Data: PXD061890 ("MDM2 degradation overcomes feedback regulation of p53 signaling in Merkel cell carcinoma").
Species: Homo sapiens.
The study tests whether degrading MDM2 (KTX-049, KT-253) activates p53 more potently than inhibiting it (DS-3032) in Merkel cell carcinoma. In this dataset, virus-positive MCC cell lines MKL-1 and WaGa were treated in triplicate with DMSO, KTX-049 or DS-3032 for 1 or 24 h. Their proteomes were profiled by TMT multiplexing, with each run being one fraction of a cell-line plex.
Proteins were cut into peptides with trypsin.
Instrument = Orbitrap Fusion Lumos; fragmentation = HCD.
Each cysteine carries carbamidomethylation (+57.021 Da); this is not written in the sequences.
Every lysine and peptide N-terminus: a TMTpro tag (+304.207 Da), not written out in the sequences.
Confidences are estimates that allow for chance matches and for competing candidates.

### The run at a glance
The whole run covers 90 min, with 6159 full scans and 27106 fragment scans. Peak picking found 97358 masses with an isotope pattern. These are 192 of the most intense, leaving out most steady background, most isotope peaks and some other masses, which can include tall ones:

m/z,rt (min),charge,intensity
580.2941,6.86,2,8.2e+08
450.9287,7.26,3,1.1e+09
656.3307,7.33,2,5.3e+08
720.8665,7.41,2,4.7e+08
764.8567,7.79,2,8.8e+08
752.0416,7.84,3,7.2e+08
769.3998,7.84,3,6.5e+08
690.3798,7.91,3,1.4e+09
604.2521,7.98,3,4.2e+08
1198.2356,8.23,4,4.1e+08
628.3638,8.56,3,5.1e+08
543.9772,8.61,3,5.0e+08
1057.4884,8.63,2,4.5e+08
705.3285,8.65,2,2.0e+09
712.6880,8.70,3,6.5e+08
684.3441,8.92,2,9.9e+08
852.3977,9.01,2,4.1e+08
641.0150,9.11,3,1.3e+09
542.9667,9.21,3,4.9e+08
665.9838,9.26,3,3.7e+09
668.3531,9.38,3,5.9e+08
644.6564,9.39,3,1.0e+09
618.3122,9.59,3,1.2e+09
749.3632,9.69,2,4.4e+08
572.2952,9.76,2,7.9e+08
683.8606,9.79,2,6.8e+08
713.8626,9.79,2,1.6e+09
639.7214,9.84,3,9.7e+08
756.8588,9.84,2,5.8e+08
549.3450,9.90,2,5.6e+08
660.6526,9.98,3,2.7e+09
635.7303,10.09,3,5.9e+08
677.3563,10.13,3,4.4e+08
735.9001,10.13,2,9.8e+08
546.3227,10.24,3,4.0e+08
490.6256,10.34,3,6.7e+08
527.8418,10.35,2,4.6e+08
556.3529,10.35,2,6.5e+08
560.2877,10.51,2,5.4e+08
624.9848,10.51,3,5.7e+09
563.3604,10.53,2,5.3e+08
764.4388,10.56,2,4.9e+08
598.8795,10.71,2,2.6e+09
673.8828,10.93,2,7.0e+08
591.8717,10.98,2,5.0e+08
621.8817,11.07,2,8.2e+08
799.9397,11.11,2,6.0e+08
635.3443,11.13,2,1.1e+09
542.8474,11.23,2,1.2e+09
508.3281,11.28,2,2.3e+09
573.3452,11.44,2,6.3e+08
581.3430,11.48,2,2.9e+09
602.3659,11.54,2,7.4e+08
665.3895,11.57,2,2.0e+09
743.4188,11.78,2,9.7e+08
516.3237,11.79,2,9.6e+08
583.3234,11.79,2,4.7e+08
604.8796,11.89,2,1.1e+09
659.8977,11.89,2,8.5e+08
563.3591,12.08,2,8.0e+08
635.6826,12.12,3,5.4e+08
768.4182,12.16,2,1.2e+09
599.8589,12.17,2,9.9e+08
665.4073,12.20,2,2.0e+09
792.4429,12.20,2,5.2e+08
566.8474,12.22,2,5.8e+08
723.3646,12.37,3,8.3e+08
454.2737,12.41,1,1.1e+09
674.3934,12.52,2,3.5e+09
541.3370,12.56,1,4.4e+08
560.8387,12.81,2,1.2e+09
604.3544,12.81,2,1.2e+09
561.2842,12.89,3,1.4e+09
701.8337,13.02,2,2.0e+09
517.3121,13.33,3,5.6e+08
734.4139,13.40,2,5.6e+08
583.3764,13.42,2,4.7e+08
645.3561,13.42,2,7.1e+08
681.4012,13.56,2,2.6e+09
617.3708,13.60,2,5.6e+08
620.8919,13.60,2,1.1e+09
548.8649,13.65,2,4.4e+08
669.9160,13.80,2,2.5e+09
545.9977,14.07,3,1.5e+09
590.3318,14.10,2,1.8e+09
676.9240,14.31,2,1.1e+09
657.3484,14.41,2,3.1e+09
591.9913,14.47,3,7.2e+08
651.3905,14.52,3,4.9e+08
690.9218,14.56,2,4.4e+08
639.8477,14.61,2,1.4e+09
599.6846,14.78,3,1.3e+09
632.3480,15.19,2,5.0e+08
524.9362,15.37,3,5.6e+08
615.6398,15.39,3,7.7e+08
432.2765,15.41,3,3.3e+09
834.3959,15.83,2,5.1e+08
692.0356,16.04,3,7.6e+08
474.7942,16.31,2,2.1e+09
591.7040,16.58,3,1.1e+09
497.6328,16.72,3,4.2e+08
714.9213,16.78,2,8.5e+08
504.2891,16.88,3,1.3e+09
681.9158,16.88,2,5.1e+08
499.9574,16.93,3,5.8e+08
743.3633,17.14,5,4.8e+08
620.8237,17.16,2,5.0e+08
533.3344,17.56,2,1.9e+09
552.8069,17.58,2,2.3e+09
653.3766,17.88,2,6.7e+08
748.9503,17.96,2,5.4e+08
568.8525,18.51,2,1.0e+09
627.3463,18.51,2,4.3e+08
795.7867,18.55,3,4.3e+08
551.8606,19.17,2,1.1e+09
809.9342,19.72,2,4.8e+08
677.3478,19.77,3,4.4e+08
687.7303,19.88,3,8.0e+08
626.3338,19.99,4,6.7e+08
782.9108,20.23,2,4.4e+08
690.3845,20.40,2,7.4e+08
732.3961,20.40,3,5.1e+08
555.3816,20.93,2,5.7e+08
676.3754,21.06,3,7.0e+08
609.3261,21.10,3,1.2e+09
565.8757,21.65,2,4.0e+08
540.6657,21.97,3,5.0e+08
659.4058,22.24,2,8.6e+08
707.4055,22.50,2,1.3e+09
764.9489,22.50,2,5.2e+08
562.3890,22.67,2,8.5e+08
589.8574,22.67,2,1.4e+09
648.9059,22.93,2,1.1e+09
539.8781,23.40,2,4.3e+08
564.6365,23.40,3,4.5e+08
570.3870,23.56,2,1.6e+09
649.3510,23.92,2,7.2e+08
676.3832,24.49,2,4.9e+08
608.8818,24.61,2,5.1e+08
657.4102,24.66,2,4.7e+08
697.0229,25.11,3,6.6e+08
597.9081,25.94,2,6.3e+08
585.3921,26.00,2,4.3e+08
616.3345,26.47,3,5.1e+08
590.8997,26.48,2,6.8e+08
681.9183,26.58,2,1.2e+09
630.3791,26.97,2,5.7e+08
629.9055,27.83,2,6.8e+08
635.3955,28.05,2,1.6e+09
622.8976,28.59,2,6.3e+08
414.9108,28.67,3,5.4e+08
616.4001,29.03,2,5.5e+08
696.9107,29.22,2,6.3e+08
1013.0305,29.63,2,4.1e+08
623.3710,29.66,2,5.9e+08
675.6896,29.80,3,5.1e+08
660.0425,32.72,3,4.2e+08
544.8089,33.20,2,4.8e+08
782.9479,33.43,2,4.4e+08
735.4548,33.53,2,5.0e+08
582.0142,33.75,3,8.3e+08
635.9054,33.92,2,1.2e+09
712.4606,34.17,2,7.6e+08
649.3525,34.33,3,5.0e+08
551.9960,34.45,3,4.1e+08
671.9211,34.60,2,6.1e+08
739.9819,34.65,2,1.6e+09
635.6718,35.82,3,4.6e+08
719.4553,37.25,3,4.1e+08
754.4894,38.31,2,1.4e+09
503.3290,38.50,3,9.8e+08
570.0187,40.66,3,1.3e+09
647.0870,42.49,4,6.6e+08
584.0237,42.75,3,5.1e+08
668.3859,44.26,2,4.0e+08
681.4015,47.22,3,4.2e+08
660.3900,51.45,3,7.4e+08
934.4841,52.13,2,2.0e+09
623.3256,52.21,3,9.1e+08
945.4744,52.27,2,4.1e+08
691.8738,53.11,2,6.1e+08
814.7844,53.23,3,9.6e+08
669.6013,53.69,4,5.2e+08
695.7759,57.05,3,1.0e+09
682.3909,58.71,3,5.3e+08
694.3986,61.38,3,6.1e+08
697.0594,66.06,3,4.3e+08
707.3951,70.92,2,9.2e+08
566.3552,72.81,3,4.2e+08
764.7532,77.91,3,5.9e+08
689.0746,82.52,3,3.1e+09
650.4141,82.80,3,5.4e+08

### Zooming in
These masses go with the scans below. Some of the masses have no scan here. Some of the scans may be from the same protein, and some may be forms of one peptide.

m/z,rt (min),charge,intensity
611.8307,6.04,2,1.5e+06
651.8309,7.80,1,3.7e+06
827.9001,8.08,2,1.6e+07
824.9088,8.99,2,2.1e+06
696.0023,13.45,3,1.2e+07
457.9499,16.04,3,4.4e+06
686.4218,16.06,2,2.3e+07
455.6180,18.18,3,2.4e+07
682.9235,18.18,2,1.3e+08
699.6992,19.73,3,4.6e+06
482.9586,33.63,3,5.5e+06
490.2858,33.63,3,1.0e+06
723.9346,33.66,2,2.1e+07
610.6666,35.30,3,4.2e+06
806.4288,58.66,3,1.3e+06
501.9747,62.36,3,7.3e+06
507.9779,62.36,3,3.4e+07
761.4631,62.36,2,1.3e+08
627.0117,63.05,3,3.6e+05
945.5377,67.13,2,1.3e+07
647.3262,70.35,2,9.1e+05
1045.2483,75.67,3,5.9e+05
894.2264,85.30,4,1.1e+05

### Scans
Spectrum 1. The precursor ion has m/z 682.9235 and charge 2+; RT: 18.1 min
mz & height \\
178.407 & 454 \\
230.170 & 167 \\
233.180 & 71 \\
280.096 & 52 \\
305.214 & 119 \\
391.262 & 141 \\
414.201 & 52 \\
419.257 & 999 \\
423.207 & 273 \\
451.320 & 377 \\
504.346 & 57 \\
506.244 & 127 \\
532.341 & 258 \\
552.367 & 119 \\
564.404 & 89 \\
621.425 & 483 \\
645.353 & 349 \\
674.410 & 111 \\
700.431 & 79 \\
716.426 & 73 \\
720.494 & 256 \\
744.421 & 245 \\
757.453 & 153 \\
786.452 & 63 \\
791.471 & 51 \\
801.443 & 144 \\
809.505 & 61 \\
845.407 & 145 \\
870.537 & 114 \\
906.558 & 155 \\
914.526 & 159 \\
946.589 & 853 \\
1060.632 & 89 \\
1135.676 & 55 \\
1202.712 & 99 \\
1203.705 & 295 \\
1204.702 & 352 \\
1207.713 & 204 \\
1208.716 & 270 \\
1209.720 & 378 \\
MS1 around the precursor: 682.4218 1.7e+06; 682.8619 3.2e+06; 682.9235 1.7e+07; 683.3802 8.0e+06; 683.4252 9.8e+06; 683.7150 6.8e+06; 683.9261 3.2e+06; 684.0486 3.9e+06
Ion assignments: {"whole tag": 305.214, "a1": 391.262, "b1": 419.257, "y1": 451.320, "y2": 564.404, "y3": 621.425, "b3": 645.353, "precursor-NH3++": 674.410, "a4": 716.426, "y4": 720.494, "b4": 744.421, "b5": 801.443, "b6": 914.526, "y6": 946.589}
Best match: NPEVGLK
Probability correct: 0.98

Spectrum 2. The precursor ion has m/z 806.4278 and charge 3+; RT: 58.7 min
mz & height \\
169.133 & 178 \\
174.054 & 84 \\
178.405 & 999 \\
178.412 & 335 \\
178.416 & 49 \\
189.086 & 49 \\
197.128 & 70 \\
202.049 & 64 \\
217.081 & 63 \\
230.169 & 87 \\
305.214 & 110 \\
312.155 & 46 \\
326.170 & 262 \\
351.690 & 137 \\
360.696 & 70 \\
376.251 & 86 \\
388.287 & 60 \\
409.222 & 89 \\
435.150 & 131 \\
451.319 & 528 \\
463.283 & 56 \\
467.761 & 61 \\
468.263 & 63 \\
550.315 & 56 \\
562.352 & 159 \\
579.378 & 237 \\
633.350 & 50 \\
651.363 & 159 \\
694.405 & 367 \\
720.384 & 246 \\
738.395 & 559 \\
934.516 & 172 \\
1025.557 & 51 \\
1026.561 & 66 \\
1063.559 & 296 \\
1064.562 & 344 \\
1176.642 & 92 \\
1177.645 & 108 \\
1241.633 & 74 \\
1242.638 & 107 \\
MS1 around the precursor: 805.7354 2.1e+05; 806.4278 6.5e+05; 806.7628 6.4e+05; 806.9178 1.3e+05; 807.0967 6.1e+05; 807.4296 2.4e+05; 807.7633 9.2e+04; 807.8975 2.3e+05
Ion assignments: no assignments
Best match: unknown

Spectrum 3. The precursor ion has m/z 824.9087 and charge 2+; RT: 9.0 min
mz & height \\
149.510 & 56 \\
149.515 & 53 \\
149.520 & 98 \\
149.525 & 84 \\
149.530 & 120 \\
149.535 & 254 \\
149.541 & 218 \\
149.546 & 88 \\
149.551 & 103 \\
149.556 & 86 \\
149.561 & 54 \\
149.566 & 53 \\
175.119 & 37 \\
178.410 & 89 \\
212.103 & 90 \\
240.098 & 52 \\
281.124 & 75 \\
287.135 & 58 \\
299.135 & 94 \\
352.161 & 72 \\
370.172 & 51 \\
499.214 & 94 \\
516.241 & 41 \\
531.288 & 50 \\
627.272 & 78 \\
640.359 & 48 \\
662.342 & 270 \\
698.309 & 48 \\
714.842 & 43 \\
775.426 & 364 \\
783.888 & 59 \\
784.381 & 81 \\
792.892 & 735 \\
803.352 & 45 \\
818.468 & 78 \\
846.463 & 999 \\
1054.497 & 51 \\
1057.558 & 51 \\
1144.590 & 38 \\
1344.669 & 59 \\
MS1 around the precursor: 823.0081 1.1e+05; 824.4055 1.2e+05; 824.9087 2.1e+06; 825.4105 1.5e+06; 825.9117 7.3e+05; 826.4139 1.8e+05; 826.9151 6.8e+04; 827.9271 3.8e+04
Ion assignments: {"PNS-H2O internal": 281.124, "y3-H2O": 287.135, "PNS internal": 299.135, "APNS internal": 370.172, "PNSAE internal": 499.214, "PNSAEQ internal": 627.272, "b3": 662.342, "b4": 775.426, "y8": 803.352, "a5": 818.468, "b5": 846.463, "b7": 1057.558, "b8": 1144.590, "b10": 1344.669}
Best match: NQDLAPNSAEQAS
Probability correct: 0.99

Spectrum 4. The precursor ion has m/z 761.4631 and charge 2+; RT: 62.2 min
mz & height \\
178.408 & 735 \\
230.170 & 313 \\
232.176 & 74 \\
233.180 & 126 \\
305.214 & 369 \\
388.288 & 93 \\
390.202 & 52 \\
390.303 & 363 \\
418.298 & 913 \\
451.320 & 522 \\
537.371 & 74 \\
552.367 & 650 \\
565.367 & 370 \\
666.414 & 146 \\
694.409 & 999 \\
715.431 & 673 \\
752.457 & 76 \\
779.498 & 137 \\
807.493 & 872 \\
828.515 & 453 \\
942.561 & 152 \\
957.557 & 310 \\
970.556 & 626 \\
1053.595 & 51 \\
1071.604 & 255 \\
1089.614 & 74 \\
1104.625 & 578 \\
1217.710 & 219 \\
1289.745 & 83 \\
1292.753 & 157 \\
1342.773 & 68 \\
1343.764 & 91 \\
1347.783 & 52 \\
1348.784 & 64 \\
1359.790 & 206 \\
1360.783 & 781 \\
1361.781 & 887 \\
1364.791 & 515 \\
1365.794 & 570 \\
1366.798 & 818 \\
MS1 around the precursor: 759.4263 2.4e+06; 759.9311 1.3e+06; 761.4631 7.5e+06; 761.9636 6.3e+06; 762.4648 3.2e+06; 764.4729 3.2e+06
Ion assignments: {"whole tag": 305.214, "FEL internal": 390.202, "a1": 390.303, "b1": 418.298, "y1": 451.320, "a2": 537.371, "y2": 552.367, "b2": 565.367, "a3": 666.414, "b3": 694.409, "y3": 715.431, "precursor-H2O++": 752.457, "a4": 779.498, "b4": 807.493, "y4": 828.515, "a5": 942.561, "y5": 957.557, "b5": 970.556, "b6-H2O": 1053.595, "b6": 1071.604, "y6": 1104.625}
Best match: LFELYTK
Probability correct: 0.99

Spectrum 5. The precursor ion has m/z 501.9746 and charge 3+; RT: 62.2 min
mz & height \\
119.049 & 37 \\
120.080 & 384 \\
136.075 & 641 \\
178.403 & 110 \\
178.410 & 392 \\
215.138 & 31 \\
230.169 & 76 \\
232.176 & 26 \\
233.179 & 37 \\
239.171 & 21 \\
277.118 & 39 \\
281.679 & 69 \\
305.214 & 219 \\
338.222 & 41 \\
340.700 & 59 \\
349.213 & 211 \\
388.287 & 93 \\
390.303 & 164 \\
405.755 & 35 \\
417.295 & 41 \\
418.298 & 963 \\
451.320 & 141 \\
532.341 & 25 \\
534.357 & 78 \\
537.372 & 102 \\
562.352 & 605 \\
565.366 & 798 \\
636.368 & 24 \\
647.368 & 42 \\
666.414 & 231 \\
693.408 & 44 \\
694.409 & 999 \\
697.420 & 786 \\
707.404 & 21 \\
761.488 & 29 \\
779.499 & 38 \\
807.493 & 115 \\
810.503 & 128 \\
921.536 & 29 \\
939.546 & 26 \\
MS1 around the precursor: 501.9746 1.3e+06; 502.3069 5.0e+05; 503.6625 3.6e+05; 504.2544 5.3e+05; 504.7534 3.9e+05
Relative to scan 4, the neutral mass is about 18.01 Da lighter. Shared peaks include scan 4's b1, b2, b3, b4 and y1. Shifted by that mass: that scan's y2 to 534.357, y3 to 697.420, y4 to 810.503, y5 to 939.546.
Ion assignments: {"F immonium": 120.080, "Y immonium": 136.075, "FE internal": 277.118, "whole tag": 305.214, "y3-NH3++": 340.700, "y3++": 349.213, "a1": 390.303, "y4++": 405.755, "b1": 418.298, "y1": 451.320, "y2": 534.357, "a2": 537.372, "b2": 565.366, "a3": 666.414, "b3": 694.409, "y3": 697.420, "a4": 779.499, "b4": 807.493, "y4": 810.503, "y5-H2O": 921.536, "y5": 939.546}
Best match: LFELYT[Dehydrated]K
Probability correct: 0.90

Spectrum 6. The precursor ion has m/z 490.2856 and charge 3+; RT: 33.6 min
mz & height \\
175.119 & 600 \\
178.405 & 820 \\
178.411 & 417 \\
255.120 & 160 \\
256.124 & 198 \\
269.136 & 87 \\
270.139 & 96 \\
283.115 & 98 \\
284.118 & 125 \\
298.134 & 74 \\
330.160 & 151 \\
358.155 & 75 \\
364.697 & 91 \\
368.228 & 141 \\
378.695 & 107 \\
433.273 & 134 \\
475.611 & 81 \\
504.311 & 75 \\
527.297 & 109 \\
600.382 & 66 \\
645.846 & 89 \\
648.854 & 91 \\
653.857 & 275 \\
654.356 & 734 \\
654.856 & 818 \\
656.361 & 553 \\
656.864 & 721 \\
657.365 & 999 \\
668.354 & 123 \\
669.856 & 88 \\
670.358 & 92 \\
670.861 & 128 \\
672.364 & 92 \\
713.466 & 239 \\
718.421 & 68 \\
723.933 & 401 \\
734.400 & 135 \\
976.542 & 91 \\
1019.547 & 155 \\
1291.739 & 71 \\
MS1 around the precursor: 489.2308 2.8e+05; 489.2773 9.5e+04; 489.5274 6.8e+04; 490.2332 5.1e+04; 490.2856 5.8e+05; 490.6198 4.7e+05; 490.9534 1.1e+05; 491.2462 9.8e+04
Ion assignments: {"y1": 175.119, "b1": 433.273, "b2": 504.311, "y5": 600.382, "y6": 713.466, "y9-NH3": 1019.547}
Best match: QATELALLQR with a sodium ion in place of a proton (+21.982 Da) (unlocalised)
Probability correct: 0.40
Runners-up: other (confidence 0.60)

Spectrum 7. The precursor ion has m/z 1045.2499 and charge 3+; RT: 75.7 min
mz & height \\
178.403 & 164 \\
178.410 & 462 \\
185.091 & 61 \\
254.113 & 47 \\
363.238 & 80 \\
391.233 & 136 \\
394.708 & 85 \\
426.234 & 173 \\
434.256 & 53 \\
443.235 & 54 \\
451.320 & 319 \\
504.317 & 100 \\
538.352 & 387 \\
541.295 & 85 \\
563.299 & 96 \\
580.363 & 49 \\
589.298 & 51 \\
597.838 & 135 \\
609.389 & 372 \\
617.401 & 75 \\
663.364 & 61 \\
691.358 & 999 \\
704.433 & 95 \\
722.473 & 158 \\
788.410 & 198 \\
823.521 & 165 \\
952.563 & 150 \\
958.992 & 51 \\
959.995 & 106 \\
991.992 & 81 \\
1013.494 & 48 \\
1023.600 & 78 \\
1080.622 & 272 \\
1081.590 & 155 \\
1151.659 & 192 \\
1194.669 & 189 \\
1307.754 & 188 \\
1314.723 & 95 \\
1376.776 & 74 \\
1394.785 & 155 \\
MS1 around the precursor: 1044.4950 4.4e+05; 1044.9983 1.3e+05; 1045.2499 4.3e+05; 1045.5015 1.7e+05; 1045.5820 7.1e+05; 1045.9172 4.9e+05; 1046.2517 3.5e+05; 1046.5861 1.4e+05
Ion assignments: {"SP internal": 185.091, "PPPV internal": 391.233, "PSLQ internal": 426.234, "b1": 434.256, "y1": 451.320, "PPPVL internal": 504.317, "y2": 538.352, "b2": 563.299, "PSLQY internal": 589.298, "y3": 609.389, "PPPVLL internal": 617.401, "a3": 663.364, "b3": 691.358, "y4": 722.473, "b4": 788.410, "y5": 823.521, "y6": 952.563, "y7": 1023.600, "y8": 1080.622, "b7": 1081.590, "y9": 1151.659, "b8": 1194.669, "b9": 1307.754, "y10": 1314.723, "b10-H2O": 1376.776, "b10": 1394.785}
Best match: EEQPPPVLLSPSLQYAGAETLASK
Probability correct: 0.99

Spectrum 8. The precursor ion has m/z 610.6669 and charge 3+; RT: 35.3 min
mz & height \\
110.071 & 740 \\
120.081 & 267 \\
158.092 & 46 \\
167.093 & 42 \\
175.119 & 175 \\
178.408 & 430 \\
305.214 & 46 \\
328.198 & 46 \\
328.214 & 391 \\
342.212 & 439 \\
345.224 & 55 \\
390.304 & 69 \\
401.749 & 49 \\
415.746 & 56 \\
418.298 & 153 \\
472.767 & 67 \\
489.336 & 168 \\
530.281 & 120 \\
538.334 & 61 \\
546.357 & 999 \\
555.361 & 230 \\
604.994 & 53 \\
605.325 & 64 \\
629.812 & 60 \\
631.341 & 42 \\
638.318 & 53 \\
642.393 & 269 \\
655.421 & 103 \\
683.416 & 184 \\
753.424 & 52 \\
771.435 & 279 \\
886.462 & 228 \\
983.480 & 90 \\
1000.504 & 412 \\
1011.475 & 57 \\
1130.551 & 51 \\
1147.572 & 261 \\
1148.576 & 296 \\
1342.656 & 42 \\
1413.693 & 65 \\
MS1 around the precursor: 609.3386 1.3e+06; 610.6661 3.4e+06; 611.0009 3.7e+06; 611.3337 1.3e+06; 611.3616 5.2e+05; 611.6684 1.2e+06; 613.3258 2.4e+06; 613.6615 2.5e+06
Ion assignments: {"H immonium": 110.071, "F immonium": 120.081, "y1-NH3": 158.092, "y1": 175.119, "whole tag": 305.214, "y3-NH3": 328.198, "b4++": 342.212, "y3": 345.224, "a1": 390.304, "b5++": 415.746, "b1": 418.298, "b6++": 472.767, "b2": 489.336, "b7++": 530.281, "y5-NH3": 538.334, "b3": 546.357, "y5": 555.361, "precursor-NH3+++": 604.994, "precursor-NH3+++ 13C": 605.325, "b9++": 638.318, "y6": 642.393, "a4": 655.421, "b4": 683.416, "y7-H2O": 753.424, "y7": 771.435, "y8": 886.462, "y9-NH3": 983.480, "y9": 1000.504, "y10-NH3": 1130.551, "y10": 1147.572, "y10 13C": 1148.576}
Best match: IAGHFNDESPLGLR
Probability correct: 0.99

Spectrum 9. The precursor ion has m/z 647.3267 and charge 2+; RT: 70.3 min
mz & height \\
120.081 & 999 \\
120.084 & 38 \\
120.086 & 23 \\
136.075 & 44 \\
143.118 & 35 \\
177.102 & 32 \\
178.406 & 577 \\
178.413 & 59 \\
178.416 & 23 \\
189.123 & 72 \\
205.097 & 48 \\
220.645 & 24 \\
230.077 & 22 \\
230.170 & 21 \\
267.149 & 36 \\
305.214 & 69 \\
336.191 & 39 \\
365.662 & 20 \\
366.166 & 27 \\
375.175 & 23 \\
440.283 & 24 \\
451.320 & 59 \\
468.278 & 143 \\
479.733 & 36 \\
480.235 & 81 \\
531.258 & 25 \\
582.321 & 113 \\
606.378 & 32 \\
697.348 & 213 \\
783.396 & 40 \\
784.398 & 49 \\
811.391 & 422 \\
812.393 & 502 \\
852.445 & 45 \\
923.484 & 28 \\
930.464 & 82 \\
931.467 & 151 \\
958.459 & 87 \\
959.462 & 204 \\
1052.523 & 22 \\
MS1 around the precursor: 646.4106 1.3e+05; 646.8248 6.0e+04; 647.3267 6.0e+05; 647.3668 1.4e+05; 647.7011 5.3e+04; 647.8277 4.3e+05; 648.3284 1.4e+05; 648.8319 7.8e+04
Ion assignments: {"F immonium": 120.081, "Y immonium": 136.075, "FG-CO internal": 177.102, "y2": 189.123, "FG internal": 205.097, "ND internal": 230.077, "whole tag": 305.214, "y3": 336.191, "a1": 440.283, "b1": 468.278, "b2": 582.321, "b3": 697.348, "a4": 783.396, "b4": 811.391, "a5": 930.464, "b5": 958.459}
Best match: YNDNFFGL
Probability correct: 0.99

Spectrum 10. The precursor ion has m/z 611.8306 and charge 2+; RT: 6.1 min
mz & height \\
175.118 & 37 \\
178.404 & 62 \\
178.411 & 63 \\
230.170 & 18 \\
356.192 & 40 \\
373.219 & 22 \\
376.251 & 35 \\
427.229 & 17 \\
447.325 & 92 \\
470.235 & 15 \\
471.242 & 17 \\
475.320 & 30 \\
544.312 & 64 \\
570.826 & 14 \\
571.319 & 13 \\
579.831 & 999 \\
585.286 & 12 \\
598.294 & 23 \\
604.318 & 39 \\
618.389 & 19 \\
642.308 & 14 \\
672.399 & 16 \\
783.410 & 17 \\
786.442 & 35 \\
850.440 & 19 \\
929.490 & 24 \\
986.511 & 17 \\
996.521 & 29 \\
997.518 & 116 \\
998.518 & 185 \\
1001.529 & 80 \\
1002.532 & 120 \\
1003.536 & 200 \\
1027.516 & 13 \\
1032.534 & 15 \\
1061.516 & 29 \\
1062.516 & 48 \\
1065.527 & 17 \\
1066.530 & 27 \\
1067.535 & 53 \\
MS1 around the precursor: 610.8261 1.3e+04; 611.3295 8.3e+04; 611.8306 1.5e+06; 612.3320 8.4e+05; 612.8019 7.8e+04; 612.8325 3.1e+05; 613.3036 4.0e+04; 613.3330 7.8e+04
Ion assignments: {"y1": 175.118, "y3-NH3": 356.192, "y3": 373.219, "b1": 376.251, "a2": 447.325, "y4-NH3": 470.235, "b2": 475.320, "precursor-CH4SO++": 579.831, "b4-CH4SO": 672.399, "y7-CH4SO": 783.410, "b5-CH4SO": 786.442, "b5": 850.440, "b6-H2O": 929.490}
Best match: AVM[Oxidation]NNPTR
Probability correct: 0.55
Runners-up: other (confidence 0.45)

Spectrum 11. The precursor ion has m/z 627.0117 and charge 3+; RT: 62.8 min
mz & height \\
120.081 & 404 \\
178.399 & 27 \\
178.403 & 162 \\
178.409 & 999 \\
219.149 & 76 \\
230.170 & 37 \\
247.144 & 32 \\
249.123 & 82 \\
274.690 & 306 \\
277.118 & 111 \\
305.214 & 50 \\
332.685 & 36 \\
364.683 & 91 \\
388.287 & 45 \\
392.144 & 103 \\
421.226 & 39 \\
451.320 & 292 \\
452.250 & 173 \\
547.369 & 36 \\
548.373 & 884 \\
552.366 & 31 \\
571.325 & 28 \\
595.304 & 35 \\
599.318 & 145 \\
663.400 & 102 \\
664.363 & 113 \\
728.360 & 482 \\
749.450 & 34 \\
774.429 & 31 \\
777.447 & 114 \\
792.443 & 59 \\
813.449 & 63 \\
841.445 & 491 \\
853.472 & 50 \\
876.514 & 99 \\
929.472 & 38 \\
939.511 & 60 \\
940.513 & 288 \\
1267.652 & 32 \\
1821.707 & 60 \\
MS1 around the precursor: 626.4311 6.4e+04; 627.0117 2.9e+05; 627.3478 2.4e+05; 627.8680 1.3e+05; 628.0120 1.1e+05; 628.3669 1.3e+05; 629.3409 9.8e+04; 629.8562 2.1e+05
Ion assignments: {"F immonium": 120.081, "VF-CO internal": 219.149, "VF internal": 247.144, "FE-CO internal": 249.123, "y2++": 274.690, "FE internal": 277.118, "whole tag": 305.214, "FED internal": 392.144, "y1": 451.320, "b1": 452.250, "y2": 548.373, "a2": 571.325, "b2": 599.318, "y3": 663.400, "b3-CH4SO": 664.363, "b3": 728.360, "y4-H2O": 774.429, "b4-CH4SO": 777.447, "y4": 792.443, "a4": 813.449, "b4": 841.445, "b5-CH4SO": 876.514, "y5": 939.511, "b5": 940.513, "b8-CH4SO": 1267.652}
Best match: M[Oxidation]FEIVFEDPK
Probability correct: 0.99

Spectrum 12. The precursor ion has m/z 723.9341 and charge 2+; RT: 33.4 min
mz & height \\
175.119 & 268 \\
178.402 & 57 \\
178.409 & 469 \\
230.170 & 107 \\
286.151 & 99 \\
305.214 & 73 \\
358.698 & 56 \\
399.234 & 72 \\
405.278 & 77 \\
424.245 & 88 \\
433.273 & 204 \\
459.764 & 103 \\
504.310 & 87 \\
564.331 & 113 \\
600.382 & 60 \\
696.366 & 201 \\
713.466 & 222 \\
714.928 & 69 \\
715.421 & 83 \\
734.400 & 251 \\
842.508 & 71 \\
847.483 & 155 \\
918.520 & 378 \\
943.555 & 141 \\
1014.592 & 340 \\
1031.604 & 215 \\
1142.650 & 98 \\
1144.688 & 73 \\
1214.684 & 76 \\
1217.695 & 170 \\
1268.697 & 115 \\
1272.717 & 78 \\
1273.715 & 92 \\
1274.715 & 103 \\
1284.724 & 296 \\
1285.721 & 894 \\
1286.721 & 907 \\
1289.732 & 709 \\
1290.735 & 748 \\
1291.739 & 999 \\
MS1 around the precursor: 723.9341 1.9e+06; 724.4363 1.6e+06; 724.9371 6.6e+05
Ion assignments: {"y1": 175.119, "y2-NH3": 286.151, "whole tag": 305.214, "y3-NH3": 399.234, "a1": 405.278, "b1": 433.273, "b2": 504.310, "y5": 600.382, "y6": 713.466, "precursor-H2O++": 714.928, "precursor-NH3++": 715.421, "b4": 734.400, "y7": 842.508, "b5": 847.483, "b6": 918.520, "y8": 943.555, "y9": 1014.592, "b7": 1031.604, "b8": 1144.688}
Best match: QATELALLQR
Probability correct: 0.99

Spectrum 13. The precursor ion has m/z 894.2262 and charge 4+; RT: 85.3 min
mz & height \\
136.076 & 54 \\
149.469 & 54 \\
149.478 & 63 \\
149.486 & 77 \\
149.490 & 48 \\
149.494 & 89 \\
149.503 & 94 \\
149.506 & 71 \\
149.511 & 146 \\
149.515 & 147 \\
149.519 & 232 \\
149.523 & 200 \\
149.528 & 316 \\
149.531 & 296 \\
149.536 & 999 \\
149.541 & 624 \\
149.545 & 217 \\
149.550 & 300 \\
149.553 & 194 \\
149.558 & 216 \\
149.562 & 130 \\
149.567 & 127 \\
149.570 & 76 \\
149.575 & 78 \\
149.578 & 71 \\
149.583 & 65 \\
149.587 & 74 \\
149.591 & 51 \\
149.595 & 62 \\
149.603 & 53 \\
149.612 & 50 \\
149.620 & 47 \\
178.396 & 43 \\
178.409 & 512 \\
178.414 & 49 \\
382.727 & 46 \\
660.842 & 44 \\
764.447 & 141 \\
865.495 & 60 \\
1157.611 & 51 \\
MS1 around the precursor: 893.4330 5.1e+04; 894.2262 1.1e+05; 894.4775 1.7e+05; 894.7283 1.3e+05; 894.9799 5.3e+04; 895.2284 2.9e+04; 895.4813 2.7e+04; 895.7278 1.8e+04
Ion assignments: {"Y immonium": 136.076, "y4++": 382.727, "y4": 764.447, "y5": 865.495, "b9-H2O": 1157.611}
Best match: ILGQEGDASYLASEISTWDGVIVTPSEK
Probability correct: 0.60
Runners-up: other (confidence 0.40)

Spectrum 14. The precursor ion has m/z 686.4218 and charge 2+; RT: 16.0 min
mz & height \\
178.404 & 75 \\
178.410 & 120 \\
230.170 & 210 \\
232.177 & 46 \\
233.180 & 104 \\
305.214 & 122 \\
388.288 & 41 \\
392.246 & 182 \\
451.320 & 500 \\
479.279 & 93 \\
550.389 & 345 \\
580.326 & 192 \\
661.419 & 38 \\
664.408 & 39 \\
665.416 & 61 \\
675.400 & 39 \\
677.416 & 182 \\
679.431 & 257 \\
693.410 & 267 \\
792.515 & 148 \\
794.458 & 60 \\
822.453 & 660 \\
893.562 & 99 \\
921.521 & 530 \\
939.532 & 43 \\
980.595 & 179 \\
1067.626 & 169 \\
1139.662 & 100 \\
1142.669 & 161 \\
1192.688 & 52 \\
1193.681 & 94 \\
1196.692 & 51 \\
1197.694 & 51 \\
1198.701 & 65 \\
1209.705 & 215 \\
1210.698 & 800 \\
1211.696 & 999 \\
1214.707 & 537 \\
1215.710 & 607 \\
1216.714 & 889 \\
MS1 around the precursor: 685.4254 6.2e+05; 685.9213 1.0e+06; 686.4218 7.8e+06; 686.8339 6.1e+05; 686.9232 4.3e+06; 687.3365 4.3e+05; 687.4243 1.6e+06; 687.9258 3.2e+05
Ion assignments: {"whole tag": 305.214, "b1": 392.246, "y1": 451.320, "b2": 479.279, "y2": 550.389, "b3": 580.326, "y3-H2O": 661.419, "a4": 665.416, "b4-H2O": 675.400, "precursor-H2O++": 677.416, "y3": 679.431, "b4": 693.410, "y4": 792.515, "a5": 794.458, "b5": 822.453, "y5": 893.562, "b6": 921.521, "y6": 980.595}
Best match: SSTLEVK
Probability correct: 0.99

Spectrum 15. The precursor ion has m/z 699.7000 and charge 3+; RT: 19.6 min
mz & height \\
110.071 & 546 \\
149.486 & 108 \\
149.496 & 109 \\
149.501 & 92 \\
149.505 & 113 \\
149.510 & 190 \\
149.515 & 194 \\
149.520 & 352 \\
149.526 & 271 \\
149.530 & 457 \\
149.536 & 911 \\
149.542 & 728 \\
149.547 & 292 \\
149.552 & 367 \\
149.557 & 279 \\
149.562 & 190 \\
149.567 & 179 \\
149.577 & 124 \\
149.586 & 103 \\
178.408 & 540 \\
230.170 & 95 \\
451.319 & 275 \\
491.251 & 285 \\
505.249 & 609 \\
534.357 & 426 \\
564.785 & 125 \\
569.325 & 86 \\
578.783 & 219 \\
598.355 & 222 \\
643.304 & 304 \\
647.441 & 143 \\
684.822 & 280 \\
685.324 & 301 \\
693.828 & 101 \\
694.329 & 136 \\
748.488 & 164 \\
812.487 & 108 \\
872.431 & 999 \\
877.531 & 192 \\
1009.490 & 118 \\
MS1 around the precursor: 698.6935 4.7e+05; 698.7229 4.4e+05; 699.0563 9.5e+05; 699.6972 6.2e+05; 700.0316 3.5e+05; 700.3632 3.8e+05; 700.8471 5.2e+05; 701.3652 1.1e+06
Ion assignments: {"H immonium": 110.071, "y1": 451.319, "FETI internal": 491.251, "b6++": 505.249, "y2-CH4SO": 534.357, "b2": 569.325, "b7++": 578.783, "y2": 598.355, "b8++": 643.304, "y3-CH4SO": 647.441, "b9-H2O++": 684.822, "b9-H2O++ 13C": 685.324, "b9++": 693.828, "b9++ 13C": 694.329, "y4-CH4SO": 748.488, "y4": 812.487, "b5": 872.431, "y5-CH4SO": 877.531, "b6": 1009.490}
Best match: TYTSDHFETIM[Oxidation]K
Probability correct: 0.99

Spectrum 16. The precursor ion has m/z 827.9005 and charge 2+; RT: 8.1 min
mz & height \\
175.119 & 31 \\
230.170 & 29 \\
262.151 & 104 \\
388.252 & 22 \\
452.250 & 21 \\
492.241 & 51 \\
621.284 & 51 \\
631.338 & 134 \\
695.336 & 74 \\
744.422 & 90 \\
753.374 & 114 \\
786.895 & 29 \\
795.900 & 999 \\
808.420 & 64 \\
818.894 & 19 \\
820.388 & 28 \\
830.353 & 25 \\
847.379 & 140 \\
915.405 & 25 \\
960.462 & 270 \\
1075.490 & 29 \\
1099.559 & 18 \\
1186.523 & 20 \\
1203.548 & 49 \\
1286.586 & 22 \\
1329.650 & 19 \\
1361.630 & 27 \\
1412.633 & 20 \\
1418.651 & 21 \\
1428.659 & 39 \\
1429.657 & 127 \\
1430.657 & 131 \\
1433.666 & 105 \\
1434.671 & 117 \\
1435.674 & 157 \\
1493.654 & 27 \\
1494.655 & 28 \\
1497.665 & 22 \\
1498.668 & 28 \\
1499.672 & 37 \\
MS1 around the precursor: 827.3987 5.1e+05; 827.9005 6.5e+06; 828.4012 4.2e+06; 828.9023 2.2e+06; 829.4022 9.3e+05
Ion assignments: {"y1": 175.119, "y2": 262.151, "b1": 452.250, "y4": 492.241, "y5": 621.284, "b3-CH4SO": 631.338, "b3": 695.336, "b4-CH4SO": 744.422, "precursor-CH4SO++": 795.900, "b4": 808.420, "precursor-H2O++": 818.894, "y7-NH3": 830.353, "y7": 847.379, "y8": 960.462, "y9": 1075.490, "b7-CH4SO": 1099.559, "y10-NH3": 1186.523, "y10": 1203.548, "b9-CH4SO": 1329.650}
Best match: M[Oxidation]QDIPEETESR
Probability correct: 0.99

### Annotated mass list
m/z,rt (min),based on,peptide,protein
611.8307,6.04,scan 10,AVM[Oxidation]NNPTR (uncertain),"ILF2, if the peptide is right"
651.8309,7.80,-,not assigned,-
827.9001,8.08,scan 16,M[Oxidation]QDIPEETESR,ARHGEF2
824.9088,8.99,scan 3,NQDLAPNSAEQAS,ILF2
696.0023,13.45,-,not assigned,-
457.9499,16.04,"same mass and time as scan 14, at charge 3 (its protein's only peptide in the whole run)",SSTLEVK,TAF12 (rests on one peptide)
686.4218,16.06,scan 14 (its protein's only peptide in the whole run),SSTLEVK,TAF12 (rests on one peptide)
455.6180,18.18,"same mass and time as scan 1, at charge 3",NPEVGLK,EPRS1
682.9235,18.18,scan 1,NPEVGLK,EPRS1
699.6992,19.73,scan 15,TYTSDHFETIM[Oxidation]K,EPRS1
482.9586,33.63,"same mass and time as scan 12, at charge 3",QATELALLQR,ARHGEF2
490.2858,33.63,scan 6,"QATELALLQR and a sodium ion in place of a proton (+21.982 Da), position not fixed by the fragments (only a guess)","ARHGEF2, if the peptide is right"
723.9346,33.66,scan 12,QATELALLQR,ARHGEF2
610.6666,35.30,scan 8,IAGHFNDESPLGLR,ARHGEF2
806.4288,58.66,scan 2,not assigned,-
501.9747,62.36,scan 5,LFELYT[Dehydrated]K,UBR7
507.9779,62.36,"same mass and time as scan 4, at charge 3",LFELYTK,UBR7
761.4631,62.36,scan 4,LFELYTK,UBR7
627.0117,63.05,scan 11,M[Oxidation]FEIVFEDPK,EPRS1
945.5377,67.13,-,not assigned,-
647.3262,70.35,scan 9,YNDNFFGL,UBR7
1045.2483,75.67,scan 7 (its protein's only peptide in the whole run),EEQPPPVLLSPSLQYAGAETLASK,NEURL4 (rests on one peptide)
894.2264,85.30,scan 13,ILGQEGDASYLASEISTWDGVIVTPSEK (uncertain),"ILF2, if the peptide is right"

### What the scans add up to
- Scans 1, 11 and 15: 3 peptides of Bifunctional glutamate/proline--tRNA ligase (EPRS1, P07814). These scans cover residues 267-278, 536-542 and 1251-1260 of its 1512 residues.
- Scans 4, 5 and 9: 2 peptides of Putative E3 ubiquitin-protein ligase UBR7 (UBR7, Q8N806). These scans cover residues 88-94 and 126-133 of its 425 residues.
- Scans 8, 12 and 16: 3 peptides of Rho guanine nucleotide exchange factor 2 (ARHGEF2, Q92974). These scans cover residues 155-168, 800-809 and 967-977 of its 986 residues. Scan 6 may belong here too.